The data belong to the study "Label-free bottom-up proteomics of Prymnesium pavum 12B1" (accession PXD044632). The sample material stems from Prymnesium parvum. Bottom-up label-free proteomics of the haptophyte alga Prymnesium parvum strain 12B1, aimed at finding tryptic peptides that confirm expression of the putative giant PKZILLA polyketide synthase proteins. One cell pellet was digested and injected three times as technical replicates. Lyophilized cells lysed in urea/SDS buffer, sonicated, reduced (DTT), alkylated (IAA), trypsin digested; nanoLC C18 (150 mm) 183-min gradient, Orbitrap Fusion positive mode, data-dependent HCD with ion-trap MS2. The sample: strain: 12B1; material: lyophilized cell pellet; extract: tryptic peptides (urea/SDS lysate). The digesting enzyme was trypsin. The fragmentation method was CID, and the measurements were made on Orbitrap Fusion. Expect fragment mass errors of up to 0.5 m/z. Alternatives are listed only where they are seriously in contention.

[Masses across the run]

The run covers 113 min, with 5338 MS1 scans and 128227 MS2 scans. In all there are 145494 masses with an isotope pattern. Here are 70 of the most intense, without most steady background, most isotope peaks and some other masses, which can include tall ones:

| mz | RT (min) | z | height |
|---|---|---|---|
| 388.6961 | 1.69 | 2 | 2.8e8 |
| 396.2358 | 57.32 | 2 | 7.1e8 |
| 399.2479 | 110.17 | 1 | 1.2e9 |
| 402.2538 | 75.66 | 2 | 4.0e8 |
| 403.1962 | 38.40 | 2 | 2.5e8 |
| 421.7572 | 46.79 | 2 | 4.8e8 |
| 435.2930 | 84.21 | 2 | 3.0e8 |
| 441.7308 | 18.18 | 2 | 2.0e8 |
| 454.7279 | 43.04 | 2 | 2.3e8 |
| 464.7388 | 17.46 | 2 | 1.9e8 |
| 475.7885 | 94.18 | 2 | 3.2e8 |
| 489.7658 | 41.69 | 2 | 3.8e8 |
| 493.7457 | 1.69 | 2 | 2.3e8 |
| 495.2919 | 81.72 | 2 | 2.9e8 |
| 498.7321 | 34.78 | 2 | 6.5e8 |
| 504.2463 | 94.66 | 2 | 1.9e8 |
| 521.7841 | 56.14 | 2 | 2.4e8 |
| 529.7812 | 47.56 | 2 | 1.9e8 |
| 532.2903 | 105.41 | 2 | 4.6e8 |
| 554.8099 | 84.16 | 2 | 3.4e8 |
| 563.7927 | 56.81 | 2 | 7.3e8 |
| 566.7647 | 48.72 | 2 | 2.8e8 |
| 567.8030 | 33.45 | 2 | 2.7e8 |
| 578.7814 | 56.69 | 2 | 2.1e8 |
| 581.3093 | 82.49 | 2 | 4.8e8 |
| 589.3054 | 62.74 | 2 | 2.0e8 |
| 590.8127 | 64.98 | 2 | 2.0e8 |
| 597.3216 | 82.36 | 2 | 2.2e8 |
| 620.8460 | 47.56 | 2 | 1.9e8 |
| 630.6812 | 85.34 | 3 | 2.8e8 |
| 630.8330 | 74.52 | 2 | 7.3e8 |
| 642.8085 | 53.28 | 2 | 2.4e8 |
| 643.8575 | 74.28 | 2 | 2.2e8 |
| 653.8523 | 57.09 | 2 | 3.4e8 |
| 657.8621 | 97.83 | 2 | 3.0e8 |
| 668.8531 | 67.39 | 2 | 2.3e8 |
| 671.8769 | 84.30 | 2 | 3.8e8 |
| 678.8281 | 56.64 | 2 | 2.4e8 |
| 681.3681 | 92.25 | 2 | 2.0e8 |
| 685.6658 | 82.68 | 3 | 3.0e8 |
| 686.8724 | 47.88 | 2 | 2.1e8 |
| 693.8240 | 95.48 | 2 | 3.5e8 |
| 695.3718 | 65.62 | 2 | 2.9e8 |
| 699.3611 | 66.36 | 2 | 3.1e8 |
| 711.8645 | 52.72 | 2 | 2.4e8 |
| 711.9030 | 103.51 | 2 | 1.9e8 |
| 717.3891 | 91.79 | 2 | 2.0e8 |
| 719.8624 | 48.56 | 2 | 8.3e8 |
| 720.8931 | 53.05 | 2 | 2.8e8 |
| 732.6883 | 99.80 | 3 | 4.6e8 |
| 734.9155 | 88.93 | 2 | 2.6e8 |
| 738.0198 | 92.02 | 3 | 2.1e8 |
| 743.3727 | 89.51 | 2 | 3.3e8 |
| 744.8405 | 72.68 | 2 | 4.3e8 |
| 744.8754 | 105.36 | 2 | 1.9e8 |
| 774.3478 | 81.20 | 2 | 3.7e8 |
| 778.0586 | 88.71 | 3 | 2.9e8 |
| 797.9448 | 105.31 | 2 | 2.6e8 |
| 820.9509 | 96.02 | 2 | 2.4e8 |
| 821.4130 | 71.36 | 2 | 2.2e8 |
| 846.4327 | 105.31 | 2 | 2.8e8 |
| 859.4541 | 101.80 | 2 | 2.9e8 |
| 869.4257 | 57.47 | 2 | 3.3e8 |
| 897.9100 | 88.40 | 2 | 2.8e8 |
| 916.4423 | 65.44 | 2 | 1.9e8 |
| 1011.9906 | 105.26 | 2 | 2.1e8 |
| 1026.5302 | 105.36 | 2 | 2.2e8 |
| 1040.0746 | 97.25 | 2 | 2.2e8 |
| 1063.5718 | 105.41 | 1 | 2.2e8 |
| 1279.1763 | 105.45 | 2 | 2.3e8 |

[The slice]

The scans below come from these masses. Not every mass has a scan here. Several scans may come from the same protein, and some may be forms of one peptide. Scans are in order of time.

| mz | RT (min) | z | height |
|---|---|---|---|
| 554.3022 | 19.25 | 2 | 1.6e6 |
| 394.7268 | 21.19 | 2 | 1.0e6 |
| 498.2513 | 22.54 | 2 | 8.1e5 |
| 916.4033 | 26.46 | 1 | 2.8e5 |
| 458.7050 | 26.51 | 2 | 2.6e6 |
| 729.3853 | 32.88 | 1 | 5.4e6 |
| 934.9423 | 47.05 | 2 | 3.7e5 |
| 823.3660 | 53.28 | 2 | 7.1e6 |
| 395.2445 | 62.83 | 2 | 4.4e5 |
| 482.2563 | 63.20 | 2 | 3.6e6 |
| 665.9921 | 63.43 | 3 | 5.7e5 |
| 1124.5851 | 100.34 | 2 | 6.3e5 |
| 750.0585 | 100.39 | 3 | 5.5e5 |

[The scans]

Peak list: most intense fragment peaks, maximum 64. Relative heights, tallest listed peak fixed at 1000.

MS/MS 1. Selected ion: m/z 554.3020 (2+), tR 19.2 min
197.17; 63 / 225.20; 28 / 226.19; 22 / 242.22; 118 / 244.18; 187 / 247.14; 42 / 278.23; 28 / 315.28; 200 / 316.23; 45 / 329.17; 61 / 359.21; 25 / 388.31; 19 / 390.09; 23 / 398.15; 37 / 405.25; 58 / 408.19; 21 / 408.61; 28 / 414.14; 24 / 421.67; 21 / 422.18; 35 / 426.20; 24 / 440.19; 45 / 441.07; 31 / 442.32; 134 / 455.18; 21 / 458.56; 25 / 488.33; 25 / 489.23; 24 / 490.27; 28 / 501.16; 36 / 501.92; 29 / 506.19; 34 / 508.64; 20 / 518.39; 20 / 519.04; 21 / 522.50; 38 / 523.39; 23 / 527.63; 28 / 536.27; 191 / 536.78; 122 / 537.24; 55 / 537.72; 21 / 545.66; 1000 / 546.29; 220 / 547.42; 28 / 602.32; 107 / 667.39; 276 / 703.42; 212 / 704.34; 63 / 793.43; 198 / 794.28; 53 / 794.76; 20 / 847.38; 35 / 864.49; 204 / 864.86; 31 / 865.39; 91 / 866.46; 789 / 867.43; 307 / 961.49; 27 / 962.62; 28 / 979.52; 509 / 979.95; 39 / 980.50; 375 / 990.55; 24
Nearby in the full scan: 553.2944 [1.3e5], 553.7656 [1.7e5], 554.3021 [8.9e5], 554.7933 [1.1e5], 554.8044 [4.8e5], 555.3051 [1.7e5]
Labelled peaks:
- 225.20: b2-NH3
- 242.22: b2
- 244.18: y2
- 315.28: y3
- 388.31: b3-NH3
- 405.25: b3
- 426.20: y4-H2O
- 488.33: b4-H2O
- 490.27: y9^2+
- 545.66: prec-H2O^2+
- 602.32: y6
- 703.42: y7
- 704.34: y7 M+1
- 793.43: b7
- 794.28: b7 M+1
- 847.38: b8-NH3
- 864.49: b8
- 866.46: y8
- 867.43: y8 M+1
- 979.52: y9
Leading candidate: KLYTTGEAPK
Posterior probability: 0.99
Source protein: protochlorophyllide reductase (AB1Y20_002496, A0AB34JB86)

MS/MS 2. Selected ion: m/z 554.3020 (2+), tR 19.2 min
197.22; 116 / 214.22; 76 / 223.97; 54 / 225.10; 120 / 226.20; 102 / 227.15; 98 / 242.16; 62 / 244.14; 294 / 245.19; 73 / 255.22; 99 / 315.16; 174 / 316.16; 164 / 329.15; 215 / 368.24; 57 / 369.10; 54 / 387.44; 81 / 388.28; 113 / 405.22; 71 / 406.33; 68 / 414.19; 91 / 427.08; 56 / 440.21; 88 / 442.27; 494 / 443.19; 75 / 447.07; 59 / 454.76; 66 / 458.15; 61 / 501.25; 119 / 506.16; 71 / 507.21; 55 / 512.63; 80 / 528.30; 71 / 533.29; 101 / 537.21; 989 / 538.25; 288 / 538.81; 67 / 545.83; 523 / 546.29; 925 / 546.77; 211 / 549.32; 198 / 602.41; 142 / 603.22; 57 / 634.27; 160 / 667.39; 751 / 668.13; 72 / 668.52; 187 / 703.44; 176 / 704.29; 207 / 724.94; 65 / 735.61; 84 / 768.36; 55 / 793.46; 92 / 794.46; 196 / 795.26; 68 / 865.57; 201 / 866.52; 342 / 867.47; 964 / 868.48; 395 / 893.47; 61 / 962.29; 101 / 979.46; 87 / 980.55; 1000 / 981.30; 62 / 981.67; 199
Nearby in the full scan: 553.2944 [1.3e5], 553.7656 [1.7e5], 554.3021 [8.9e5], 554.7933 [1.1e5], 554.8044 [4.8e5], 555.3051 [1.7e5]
The same precursor as scan 1 and at about the same time. The peaks in common include that scan's b3, b7, y2, y3, y6, y7, y8 and y9.
Labelled peaks:
- 214.22: a2
- 244.14: y2
- 315.16: y3
- 388.28: b3-NH3
- 405.22: b3
- 501.25: y5
- 546.29: prec-NH3^2+
- 602.41: y6
- 603.22: y6 M+1
- 703.44: y7
- 793.46: b7
- 866.52: y8
- 979.46: y9
Leading candidate: KLYTTGEAPK
Posterior probability: 0.99
Source protein: protochlorophyllide reductase (AB1Y20_002496, A0AB34JB86)

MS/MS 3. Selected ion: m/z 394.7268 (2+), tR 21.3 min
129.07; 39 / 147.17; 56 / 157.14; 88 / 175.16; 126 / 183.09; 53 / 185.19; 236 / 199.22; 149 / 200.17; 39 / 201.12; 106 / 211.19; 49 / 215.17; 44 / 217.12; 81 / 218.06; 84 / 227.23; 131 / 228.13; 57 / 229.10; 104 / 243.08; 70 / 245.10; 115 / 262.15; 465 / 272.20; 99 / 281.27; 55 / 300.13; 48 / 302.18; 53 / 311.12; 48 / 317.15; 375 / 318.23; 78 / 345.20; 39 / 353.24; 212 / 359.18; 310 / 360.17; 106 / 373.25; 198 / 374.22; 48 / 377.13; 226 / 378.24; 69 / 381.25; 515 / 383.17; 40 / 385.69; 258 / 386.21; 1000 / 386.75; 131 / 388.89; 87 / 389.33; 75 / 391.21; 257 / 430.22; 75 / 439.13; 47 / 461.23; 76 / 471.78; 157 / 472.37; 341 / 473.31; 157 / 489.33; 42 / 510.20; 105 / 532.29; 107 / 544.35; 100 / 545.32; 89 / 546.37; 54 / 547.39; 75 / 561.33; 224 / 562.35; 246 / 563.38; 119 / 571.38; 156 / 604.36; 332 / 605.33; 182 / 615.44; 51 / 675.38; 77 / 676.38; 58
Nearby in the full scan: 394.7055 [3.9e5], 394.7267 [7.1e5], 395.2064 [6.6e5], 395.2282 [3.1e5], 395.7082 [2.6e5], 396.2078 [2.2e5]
Labelled peaks: none
Leading candidate: no reliable match

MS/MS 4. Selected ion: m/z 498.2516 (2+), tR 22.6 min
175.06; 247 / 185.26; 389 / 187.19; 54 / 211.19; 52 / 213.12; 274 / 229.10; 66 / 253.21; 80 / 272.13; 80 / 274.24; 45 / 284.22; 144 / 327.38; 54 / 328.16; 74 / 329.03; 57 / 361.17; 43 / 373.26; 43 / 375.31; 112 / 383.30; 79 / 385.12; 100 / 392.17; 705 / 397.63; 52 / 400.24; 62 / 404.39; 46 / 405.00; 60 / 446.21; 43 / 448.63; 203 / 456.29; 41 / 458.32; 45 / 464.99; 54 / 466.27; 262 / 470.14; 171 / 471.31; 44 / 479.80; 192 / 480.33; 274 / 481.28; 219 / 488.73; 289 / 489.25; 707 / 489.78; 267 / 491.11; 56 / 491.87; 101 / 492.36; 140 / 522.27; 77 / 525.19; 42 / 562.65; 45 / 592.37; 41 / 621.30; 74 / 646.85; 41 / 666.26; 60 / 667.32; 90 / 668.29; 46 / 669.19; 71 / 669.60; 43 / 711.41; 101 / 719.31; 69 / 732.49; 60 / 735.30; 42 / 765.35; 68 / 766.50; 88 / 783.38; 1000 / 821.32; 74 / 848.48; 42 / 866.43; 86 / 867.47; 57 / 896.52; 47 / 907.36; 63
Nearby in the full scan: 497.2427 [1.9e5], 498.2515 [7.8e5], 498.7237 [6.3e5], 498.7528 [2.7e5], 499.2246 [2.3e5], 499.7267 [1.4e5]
Labelled peaks:
- 175.06: y1
- 185.26: a2
- 213.12: b2
- 274.24: y2
- 327.38: b3
- 375.31: y3
- 392.17: y6^2+
- 448.63: y7^2+
- 456.29: b4-H2O
- 489.25: prec-H2O^2+
- 522.27: y4
- 621.30: b5
- 669.19: y5
- 765.35: y6-H2O
- 783.38: y6
- 821.32: b7
- 896.52: y7
Leading candidate: VLNM[+15.9949]M[+15.9949]TVR
Posterior probability: 0.99
Source protein: protochlorophyllide reductase (AB1Y20_002496, A0AB34JB86)

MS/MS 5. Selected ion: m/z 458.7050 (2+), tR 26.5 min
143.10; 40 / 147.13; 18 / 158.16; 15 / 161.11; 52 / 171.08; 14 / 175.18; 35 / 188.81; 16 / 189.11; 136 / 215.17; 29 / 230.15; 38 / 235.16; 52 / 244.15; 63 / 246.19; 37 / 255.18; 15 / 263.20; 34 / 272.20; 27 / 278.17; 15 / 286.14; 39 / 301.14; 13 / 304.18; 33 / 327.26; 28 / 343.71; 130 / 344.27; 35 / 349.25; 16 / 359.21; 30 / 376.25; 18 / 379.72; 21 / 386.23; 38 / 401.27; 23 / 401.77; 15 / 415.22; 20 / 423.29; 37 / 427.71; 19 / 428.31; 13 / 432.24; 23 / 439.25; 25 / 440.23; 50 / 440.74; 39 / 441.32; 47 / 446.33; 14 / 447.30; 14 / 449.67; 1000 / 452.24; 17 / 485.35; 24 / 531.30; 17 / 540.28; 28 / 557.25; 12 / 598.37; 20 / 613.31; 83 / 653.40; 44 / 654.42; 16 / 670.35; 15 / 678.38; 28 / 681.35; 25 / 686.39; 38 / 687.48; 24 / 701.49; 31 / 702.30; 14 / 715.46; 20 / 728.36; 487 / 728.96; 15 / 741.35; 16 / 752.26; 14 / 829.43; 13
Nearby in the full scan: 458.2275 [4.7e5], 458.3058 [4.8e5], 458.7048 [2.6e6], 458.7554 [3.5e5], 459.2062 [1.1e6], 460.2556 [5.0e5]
Labelled peaks:
- 161.11: a2
- 189.11: b2
- 286.14: b3-H2O
- 304.18: b3
- 432.24: y4-H2O
- 439.25: a4
- 449.67: prec-H2O^2+
- 540.28: a5
- 613.31: y5
- 728.36: y6
Leading candidate: STDYTAMK
Posterior probability: 0.99
Source protein: protochlorophyllide reductase (AB1Y20_002496, A0AB34JB86)

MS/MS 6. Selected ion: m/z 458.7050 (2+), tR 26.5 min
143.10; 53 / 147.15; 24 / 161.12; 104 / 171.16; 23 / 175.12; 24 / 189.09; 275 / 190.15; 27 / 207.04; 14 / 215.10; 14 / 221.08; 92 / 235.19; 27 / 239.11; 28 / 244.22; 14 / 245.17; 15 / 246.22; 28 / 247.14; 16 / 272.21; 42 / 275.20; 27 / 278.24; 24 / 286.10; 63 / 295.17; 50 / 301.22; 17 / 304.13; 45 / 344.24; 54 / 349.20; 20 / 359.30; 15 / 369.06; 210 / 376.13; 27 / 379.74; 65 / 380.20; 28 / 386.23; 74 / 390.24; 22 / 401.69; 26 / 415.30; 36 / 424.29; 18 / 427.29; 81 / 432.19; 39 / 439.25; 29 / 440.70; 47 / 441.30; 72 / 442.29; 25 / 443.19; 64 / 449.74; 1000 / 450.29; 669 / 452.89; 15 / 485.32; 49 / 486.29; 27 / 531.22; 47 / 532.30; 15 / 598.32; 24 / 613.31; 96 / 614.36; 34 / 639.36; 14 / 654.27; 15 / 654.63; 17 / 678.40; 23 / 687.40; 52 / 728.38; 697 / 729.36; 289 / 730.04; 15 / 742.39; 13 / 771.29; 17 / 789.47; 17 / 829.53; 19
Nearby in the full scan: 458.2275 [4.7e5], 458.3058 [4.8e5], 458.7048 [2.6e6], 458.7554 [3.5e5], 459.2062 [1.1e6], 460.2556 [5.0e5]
Same precursor as scan 5 and at about the same time. Shared peaks include that scan's b2, b3, y5 and y6.
Labelled peaks:
- 147.15: y1
- 161.12: a2
- 171.16: b2-H2O
- 189.09: b2
- 278.24: y2
- 286.10: b3-H2O
- 304.13: b3
- 349.20: y3
- 415.30: y7^2+
- 432.19: y4-H2O
- 449.74: prec-H2O^2+
- 450.29: y4
- 613.31: y5
- 614.36: y5 M+1
- 728.38: y6
- 729.36: y6 M+1
Leading candidate: STDYTAMK
Posterior probability: 0.99
Source protein: protochlorophyllide reductase (AB1Y20_002496, A0AB34JB86)

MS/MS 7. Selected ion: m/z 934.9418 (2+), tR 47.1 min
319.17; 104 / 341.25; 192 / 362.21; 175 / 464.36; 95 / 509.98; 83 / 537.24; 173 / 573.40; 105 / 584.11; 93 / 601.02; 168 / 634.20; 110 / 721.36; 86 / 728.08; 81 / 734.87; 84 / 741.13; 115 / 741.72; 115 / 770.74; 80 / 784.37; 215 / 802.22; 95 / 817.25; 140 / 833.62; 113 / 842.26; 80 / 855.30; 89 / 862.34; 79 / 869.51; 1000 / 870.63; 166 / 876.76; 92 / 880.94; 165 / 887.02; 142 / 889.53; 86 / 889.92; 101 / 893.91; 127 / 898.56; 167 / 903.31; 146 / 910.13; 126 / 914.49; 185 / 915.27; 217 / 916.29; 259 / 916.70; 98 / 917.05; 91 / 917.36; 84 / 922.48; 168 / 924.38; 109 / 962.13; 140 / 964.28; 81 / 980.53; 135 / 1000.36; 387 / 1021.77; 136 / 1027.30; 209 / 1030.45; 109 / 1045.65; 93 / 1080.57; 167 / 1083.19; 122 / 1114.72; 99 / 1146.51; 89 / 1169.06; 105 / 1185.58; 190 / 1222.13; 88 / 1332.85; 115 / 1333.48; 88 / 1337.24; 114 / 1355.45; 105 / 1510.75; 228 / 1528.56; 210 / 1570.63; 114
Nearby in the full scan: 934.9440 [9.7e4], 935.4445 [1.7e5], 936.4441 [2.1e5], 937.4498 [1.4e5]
Labelled peaks:
- 341.25: y3
- 537.24: b6-H2O
- 842.26: b9
- 869.51: y9
- 870.63: y9 M+1
- 922.48: y10-H2O
- 1000.36: b11
- 1027.30: y11
- 1114.72: y12
- 1185.58: y13
- 1510.75: b17-H2O
- 1528.56: b17
- 1570.63: y17-NH3
Leading candidate: APLSDAEASSAPSDSAAPPK
Posterior probability: 0.90
Source protein: Sugar phosphate transporter domain-containing protein (AB1Y20_010369, A0AB34IRB6)

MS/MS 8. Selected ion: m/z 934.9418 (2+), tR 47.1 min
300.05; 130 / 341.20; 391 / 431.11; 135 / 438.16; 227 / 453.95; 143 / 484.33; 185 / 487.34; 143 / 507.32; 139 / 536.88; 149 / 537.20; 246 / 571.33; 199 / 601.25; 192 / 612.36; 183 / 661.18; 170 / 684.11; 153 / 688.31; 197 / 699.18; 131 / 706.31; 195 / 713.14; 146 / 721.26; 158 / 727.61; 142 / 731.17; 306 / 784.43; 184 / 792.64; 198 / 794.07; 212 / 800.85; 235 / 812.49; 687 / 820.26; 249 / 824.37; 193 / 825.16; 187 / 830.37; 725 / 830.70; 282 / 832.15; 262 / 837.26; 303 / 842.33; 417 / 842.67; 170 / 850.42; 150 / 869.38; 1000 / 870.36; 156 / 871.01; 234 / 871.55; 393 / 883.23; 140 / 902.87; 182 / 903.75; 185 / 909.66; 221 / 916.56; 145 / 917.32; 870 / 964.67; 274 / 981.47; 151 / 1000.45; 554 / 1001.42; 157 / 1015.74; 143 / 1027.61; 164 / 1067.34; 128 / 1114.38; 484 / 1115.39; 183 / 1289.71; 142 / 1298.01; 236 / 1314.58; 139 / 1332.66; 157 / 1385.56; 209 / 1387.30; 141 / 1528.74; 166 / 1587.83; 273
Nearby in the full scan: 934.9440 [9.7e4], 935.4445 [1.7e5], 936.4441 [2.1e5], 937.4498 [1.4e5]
Same precursor as scan 7 and at about the same time. Recurring here: scan 7's b9, b11, b17, y3, y9 and y12.
Labelled peaks:
- 341.20: y3
- 484.33: b5
- 537.20: b6-H2O
- 824.37: b9-H2O
- 842.33: b9
- 869.38: y9
- 870.36: y9 M+1
- 1000.45: b11
- 1001.42: b11 M+1
- 1114.38: y12
- 1115.39: y12 M+1
- 1314.58: y14
- 1385.56: y15
- 1528.74: b17
Leading candidate: APLSDAEASSAPSDSAAPPK
Posterior probability: 0.90
Source protein: Sugar phosphate transporter domain-containing protein (AB1Y20_010369, A0AB34IRB6)

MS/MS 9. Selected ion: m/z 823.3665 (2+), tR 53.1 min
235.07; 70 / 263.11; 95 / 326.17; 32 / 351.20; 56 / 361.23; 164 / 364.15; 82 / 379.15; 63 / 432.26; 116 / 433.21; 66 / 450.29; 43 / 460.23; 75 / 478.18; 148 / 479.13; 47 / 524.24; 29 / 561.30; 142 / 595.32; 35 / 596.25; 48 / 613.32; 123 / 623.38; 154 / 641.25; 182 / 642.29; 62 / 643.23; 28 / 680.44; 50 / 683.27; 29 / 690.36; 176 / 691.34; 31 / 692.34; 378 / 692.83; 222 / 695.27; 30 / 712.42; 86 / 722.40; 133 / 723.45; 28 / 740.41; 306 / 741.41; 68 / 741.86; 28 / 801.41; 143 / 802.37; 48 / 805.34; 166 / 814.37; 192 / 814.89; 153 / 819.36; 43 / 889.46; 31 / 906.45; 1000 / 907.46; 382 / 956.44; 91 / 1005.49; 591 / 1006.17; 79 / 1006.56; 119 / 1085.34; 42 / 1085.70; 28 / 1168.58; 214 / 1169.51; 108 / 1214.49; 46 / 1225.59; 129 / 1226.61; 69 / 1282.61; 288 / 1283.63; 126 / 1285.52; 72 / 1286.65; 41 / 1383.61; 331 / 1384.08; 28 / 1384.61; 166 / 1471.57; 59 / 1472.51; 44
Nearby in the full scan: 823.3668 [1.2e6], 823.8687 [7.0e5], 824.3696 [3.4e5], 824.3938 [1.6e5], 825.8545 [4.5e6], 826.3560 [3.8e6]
Labelled peaks:
- 235.07: a2
- 263.11: b2
- 361.23: y3
- 364.15: b3
- 432.26: y4
- 450.29: a5
- 460.23: b5-H2O
- 478.18: b5
- 479.13: b5 M+1
- 561.30: y5
- 613.32: a6 or y11^2+
- 623.38: b6-H2O
- 641.25: b6
- 642.29: b6 M+1
- 690.36: y6
- 691.34: y6 M+1
- 692.34: y13^2+
- 712.42: a7
- 722.40: b7-H2O
- 723.45: b7-H2O M+1
- 740.41: b7
- 741.41: b7 M+1
- 741.86: y14^2+
- 801.41: y7-H2O
- 814.37: prec-H2O^2+
- 819.36: y7
- 889.46: y8-NH3
- 906.45: y8
- 907.46: y8 M+1
- 956.44: b9
- 1005.49: y9
- 1168.58: y10
- 1169.51: y10 M+1
- 1214.49: b11
- 1225.59: y11
- 1226.61: y11 M+1
- 1282.61: y12
- 1283.63: y12 M+1
- 1285.52: b12
- 1286.65: b12 M+1
- 1383.61: y13
- 1471.57: b14
- 1472.51: b14 M+1
Leading candidate: YVTGGYVSEEEAGER
Posterior probability: 0.99
Source protein: protochlorophyllide reductase (AB1Y20_002496, A0AB34JB86)

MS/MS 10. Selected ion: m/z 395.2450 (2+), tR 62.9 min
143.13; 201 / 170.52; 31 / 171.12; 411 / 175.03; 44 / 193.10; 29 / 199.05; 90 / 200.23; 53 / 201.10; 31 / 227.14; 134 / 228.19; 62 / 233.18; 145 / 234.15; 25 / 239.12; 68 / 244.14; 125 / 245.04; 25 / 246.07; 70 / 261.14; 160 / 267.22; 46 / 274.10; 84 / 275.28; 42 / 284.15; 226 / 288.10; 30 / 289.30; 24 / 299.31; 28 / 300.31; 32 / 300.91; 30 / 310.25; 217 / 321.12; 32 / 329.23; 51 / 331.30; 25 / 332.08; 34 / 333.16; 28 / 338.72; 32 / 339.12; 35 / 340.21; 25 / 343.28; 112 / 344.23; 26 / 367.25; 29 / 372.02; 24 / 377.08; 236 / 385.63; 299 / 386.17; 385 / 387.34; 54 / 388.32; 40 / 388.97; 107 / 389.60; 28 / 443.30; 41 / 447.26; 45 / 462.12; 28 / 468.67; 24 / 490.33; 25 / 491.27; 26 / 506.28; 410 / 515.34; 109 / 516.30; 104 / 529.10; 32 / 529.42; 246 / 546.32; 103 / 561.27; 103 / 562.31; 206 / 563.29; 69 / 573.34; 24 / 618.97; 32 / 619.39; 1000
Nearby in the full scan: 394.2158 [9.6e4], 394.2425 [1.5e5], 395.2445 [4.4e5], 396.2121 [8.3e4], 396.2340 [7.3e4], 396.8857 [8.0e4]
Labelled peaks:
- 143.13: a2
- 171.12: b2
- 227.14: y2-NH3
- 244.14: y2
- 284.15: b3
- 310.25: y5^2+
- 343.28: y3
- 386.17: prec-H2O^2+
- 447.26: b4
- 506.28: y4
- 546.32: b5
- 619.39: y5
Leading candidate: GLLYVPK
Posterior probability: 0.95
Source protein: Histidine kinase/HSP90-like ATPase domain-containing protein (AB1Y20_004188, A0AB34J7F5)

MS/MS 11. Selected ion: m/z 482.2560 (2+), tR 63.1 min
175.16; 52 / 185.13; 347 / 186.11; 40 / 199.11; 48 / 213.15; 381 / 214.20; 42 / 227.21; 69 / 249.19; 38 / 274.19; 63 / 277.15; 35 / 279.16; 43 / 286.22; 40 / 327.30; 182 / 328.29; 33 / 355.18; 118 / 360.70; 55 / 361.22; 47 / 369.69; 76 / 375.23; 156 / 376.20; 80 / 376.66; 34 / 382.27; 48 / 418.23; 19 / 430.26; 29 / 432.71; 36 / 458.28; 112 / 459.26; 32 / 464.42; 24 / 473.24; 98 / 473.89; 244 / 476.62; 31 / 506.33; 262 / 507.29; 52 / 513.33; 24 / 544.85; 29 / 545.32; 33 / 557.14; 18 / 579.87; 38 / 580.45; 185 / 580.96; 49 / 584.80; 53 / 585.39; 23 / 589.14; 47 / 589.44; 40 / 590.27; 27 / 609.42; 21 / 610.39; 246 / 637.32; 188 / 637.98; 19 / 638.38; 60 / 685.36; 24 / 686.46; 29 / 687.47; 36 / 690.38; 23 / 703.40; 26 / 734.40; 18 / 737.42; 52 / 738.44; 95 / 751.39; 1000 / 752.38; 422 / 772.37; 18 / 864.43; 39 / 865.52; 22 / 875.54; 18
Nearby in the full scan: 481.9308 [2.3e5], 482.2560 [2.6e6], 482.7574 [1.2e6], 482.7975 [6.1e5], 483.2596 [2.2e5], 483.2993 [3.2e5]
Compared with scan 4, the neutral mass is about 31.99 Da lighter. The peaks in common include scan 4's b2, b3, y1, y2 and y3. Shifted by that mass, divided by the ion's charge: scan 4's b5 to 589.44, y5 to 637.32, y6 to 751.39, y7 to 864.43, y7^2+ to 432.71.
Labelled peaks:
- 175.16: y1
- 185.13: a2
- 213.15: b2
- 274.19: y2
- 327.30: b3
- 375.23: y3
- 430.26: a4
- 432.71: y7^2+
- 458.28: b4
- 459.26: b4 M+1
- 473.24: prec-H2O^2+
- 506.33: y4
- 507.29: y4 M+1
- 589.44: b5
- 637.32: y5
- 690.38: b6
- 734.40: y6-NH3
- 751.39: y6
- 752.38: y6 M+1
- 772.37: b7-NH3
- 864.43: y7
- 865.52: y7 M+1
Leading candidate: VLNMMTVR
Posterior probability: 0.99
Source protein: protochlorophyllide reductase (AB1Y20_002496, A0AB34JB86)

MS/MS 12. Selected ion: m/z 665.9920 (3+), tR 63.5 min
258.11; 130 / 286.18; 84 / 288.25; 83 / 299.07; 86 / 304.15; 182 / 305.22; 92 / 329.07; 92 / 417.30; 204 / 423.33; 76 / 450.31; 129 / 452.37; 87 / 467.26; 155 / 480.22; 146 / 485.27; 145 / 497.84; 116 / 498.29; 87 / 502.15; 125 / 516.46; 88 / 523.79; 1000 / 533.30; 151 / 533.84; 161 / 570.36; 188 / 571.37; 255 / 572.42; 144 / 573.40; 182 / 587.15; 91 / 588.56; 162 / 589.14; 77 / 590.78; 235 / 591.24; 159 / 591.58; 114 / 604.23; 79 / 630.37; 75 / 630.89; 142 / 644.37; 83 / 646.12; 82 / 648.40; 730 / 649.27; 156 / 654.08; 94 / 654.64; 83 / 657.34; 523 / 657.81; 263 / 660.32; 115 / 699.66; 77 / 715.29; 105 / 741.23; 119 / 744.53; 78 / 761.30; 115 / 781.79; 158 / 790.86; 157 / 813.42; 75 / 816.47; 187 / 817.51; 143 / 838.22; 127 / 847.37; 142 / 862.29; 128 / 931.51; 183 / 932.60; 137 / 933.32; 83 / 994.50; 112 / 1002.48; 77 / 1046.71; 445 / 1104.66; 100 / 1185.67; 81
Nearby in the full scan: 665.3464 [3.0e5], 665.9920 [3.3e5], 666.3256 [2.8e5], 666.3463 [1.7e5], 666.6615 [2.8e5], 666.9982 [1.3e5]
Labelled peaks:
- 286.18: y2-H2O
- 304.15: y2
- 417.30: y3
- 497.84: b11^2+
- 516.46: y4
- 533.30: b12^2+
- 590.78: b13^2+
- 630.37: y12^2+
- 644.37: y5
- 648.40: b7-H2O
- 649.27: b7-H2O M+1
- 660.32: prec-H2O^3+
- 816.47: y7
- 931.51: y8
- 932.60: y8 M+1
- 994.50: b11
- 1002.48: y9
Leading candidate: SLASHVAAGEAADGDQVLER
Posterior probability: 0.90
Source protein: Histidine kinase/HSP90-like ATPase domain-containing protein (AB1Y20_004188, A0AB34J7F5)

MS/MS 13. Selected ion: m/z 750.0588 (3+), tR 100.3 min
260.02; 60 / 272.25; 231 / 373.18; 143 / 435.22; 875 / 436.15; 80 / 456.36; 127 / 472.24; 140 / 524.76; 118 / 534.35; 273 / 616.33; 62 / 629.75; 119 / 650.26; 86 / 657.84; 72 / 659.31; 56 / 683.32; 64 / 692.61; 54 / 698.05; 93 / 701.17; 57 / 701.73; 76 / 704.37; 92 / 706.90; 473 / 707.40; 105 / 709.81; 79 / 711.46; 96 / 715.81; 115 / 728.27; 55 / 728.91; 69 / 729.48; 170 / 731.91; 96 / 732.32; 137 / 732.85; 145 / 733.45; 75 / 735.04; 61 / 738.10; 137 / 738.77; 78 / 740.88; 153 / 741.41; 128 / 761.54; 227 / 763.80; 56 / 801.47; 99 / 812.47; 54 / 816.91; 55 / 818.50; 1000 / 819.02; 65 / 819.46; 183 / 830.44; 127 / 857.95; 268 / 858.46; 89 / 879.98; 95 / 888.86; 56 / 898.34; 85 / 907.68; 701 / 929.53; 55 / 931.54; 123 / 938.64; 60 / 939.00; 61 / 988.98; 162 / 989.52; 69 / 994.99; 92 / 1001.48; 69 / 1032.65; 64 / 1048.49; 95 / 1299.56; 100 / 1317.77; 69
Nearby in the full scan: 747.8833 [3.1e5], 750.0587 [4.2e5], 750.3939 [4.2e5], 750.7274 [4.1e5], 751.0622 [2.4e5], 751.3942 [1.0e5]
Labelled peaks:
- 260.02: b2
- 272.25: y2
- 373.18: b3
- 435.22: y3
- 436.15: y3 M+1
- 472.24: b4
- 534.35: y4
- 616.33: b6
- 659.31: b13^2+
- 704.37: y6
- 706.90: b14-H2O^2+
- 709.81: y14^2+
- 711.46: b7-H2O
- 715.81: b14^2+
- 729.48: b7
- 761.54: y7
- 801.47: b17^2+ or y8-NH3
- 812.47: b8-H2O
- 816.91: y16^2+
- 818.50: y8
- 830.44: b8
- 857.95: b18^2+
- 879.98: y18-H2O^2+
- 888.86: y18^2+
- 907.68: b19^2+
- 929.53: y19-H2O^2+
- 931.54: y9
- 939.00: y19^2+
- 988.98: b20^2+
- 994.99: y20^2+
- 1001.48: b10
- 1032.65: y10
- 1317.77: b13
Leading candidate: VC[+57.0215]IVGSITGNTNTIGGGLVYPR
Posterior probability: 0.99
Source protein: protochlorophyllide reductase (AB1Y20_002496, A0AB34JB86)

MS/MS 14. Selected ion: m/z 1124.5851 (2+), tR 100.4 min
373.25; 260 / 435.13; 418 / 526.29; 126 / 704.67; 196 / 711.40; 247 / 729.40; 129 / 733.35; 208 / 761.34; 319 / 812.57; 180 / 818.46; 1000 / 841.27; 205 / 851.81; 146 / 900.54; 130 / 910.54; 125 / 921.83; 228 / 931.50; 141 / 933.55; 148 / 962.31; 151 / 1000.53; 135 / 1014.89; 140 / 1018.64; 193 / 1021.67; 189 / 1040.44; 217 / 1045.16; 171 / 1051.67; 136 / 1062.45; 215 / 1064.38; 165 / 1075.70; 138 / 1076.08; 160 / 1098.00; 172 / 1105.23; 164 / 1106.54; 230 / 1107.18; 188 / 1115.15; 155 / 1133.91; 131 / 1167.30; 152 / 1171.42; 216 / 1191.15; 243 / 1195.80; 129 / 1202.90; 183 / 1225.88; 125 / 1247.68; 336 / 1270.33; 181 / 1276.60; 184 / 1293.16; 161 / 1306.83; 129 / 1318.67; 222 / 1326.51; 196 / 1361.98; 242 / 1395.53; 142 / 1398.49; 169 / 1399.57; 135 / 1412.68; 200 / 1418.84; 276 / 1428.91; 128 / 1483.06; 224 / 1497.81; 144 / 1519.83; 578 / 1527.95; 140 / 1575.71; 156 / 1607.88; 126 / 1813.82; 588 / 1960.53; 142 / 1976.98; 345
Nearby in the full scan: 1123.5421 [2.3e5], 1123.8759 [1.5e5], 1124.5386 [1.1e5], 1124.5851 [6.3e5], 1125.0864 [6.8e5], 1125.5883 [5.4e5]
The same neutral mass as scan 13, in a different charge state and at about the same time. The peaks in common include scan 13's b3, b7, y3, y7, y8 and y9.
Labelled peaks:
- 373.25: b3
- 435.13: y3
- 711.40: b7-H2O
- 729.40: b7
- 761.34: y7
- 812.57: b8-H2O
- 818.46: y8
- 931.50: y9
- 1247.68: y12
- 1361.98: y13
- 1412.68: b14-H2O
- 1418.84: y14
- 1519.83: y15
- 1813.82: b19
- 1976.98: b20
Leading candidate: VC[+57.0215]IVGSITGNTNTIGGGLVYPR
Posterior probability: 0.99
Source protein: protochlorophyllide reductase (AB1Y20_002496, A0AB34JB86)

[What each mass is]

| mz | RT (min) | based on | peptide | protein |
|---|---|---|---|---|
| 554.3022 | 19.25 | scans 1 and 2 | KLYTTGEAPK | protochlorophyllide reductase (A0AB34JB86) |
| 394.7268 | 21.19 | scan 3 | no label | - |
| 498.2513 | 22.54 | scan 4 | VLNM[+15.9949]M[+15.9949]TVR | protochlorophyllide reductase (A0AB34JB86) |
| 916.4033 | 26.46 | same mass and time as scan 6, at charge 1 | STDYTAMK | protochlorophyllide reductase (A0AB34JB86) |
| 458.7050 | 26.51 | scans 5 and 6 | STDYTAMK | protochlorophyllide reductase (A0AB34JB86) |
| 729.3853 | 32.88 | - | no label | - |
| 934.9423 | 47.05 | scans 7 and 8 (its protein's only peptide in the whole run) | APLSDAEASSAPSDSAAPPK | Sugar phosphate transporter domain-containing protein (A0AB34IRB6) (rests on one peptide) |
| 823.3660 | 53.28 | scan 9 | YVTGGYVSEEEAGER | protochlorophyllide reductase (A0AB34JB86) |
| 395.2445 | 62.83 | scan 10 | GLLYVPK | Histidine kinase/HSP90-like ATPase domain-containing protein (A0AB34J7F5) |
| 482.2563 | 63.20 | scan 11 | VLNMMTVR | protochlorophyllide reductase (A0AB34JB86) |
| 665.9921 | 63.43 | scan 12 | SLASHVAAGEAADGDQVLER | Histidine kinase/HSP90-like ATPase domain-containing protein (A0AB34J7F5) |
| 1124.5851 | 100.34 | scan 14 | VC[+57.0215]IVGSITGNTNTIGGGLVYPR | protochlorophyllide reductase (A0AB34JB86) |
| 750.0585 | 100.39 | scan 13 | VC[+57.0215]IVGSITGNTNTIGGGLVYPR | protochlorophyllide reductase (A0AB34JB86) |

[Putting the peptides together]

- Scans 1, 2, 4, 5, 6, 9, 11, 13 and 14: 5 peptides of protochlorophyllide reductase (AB1Y20_002496, A0AB34JB86). These scans cover residues 54-63, 122-129, 208-229, 262-269 and 314-328 of its 412 residues.
- Scans 10 and 12: 2 peptides of Histidine kinase/HSP90-like ATPase domain-containing protein (AB1Y20_004188, A0AB34J7F5). These scans cover residues 300-306 and 606-625 of its 671 residues.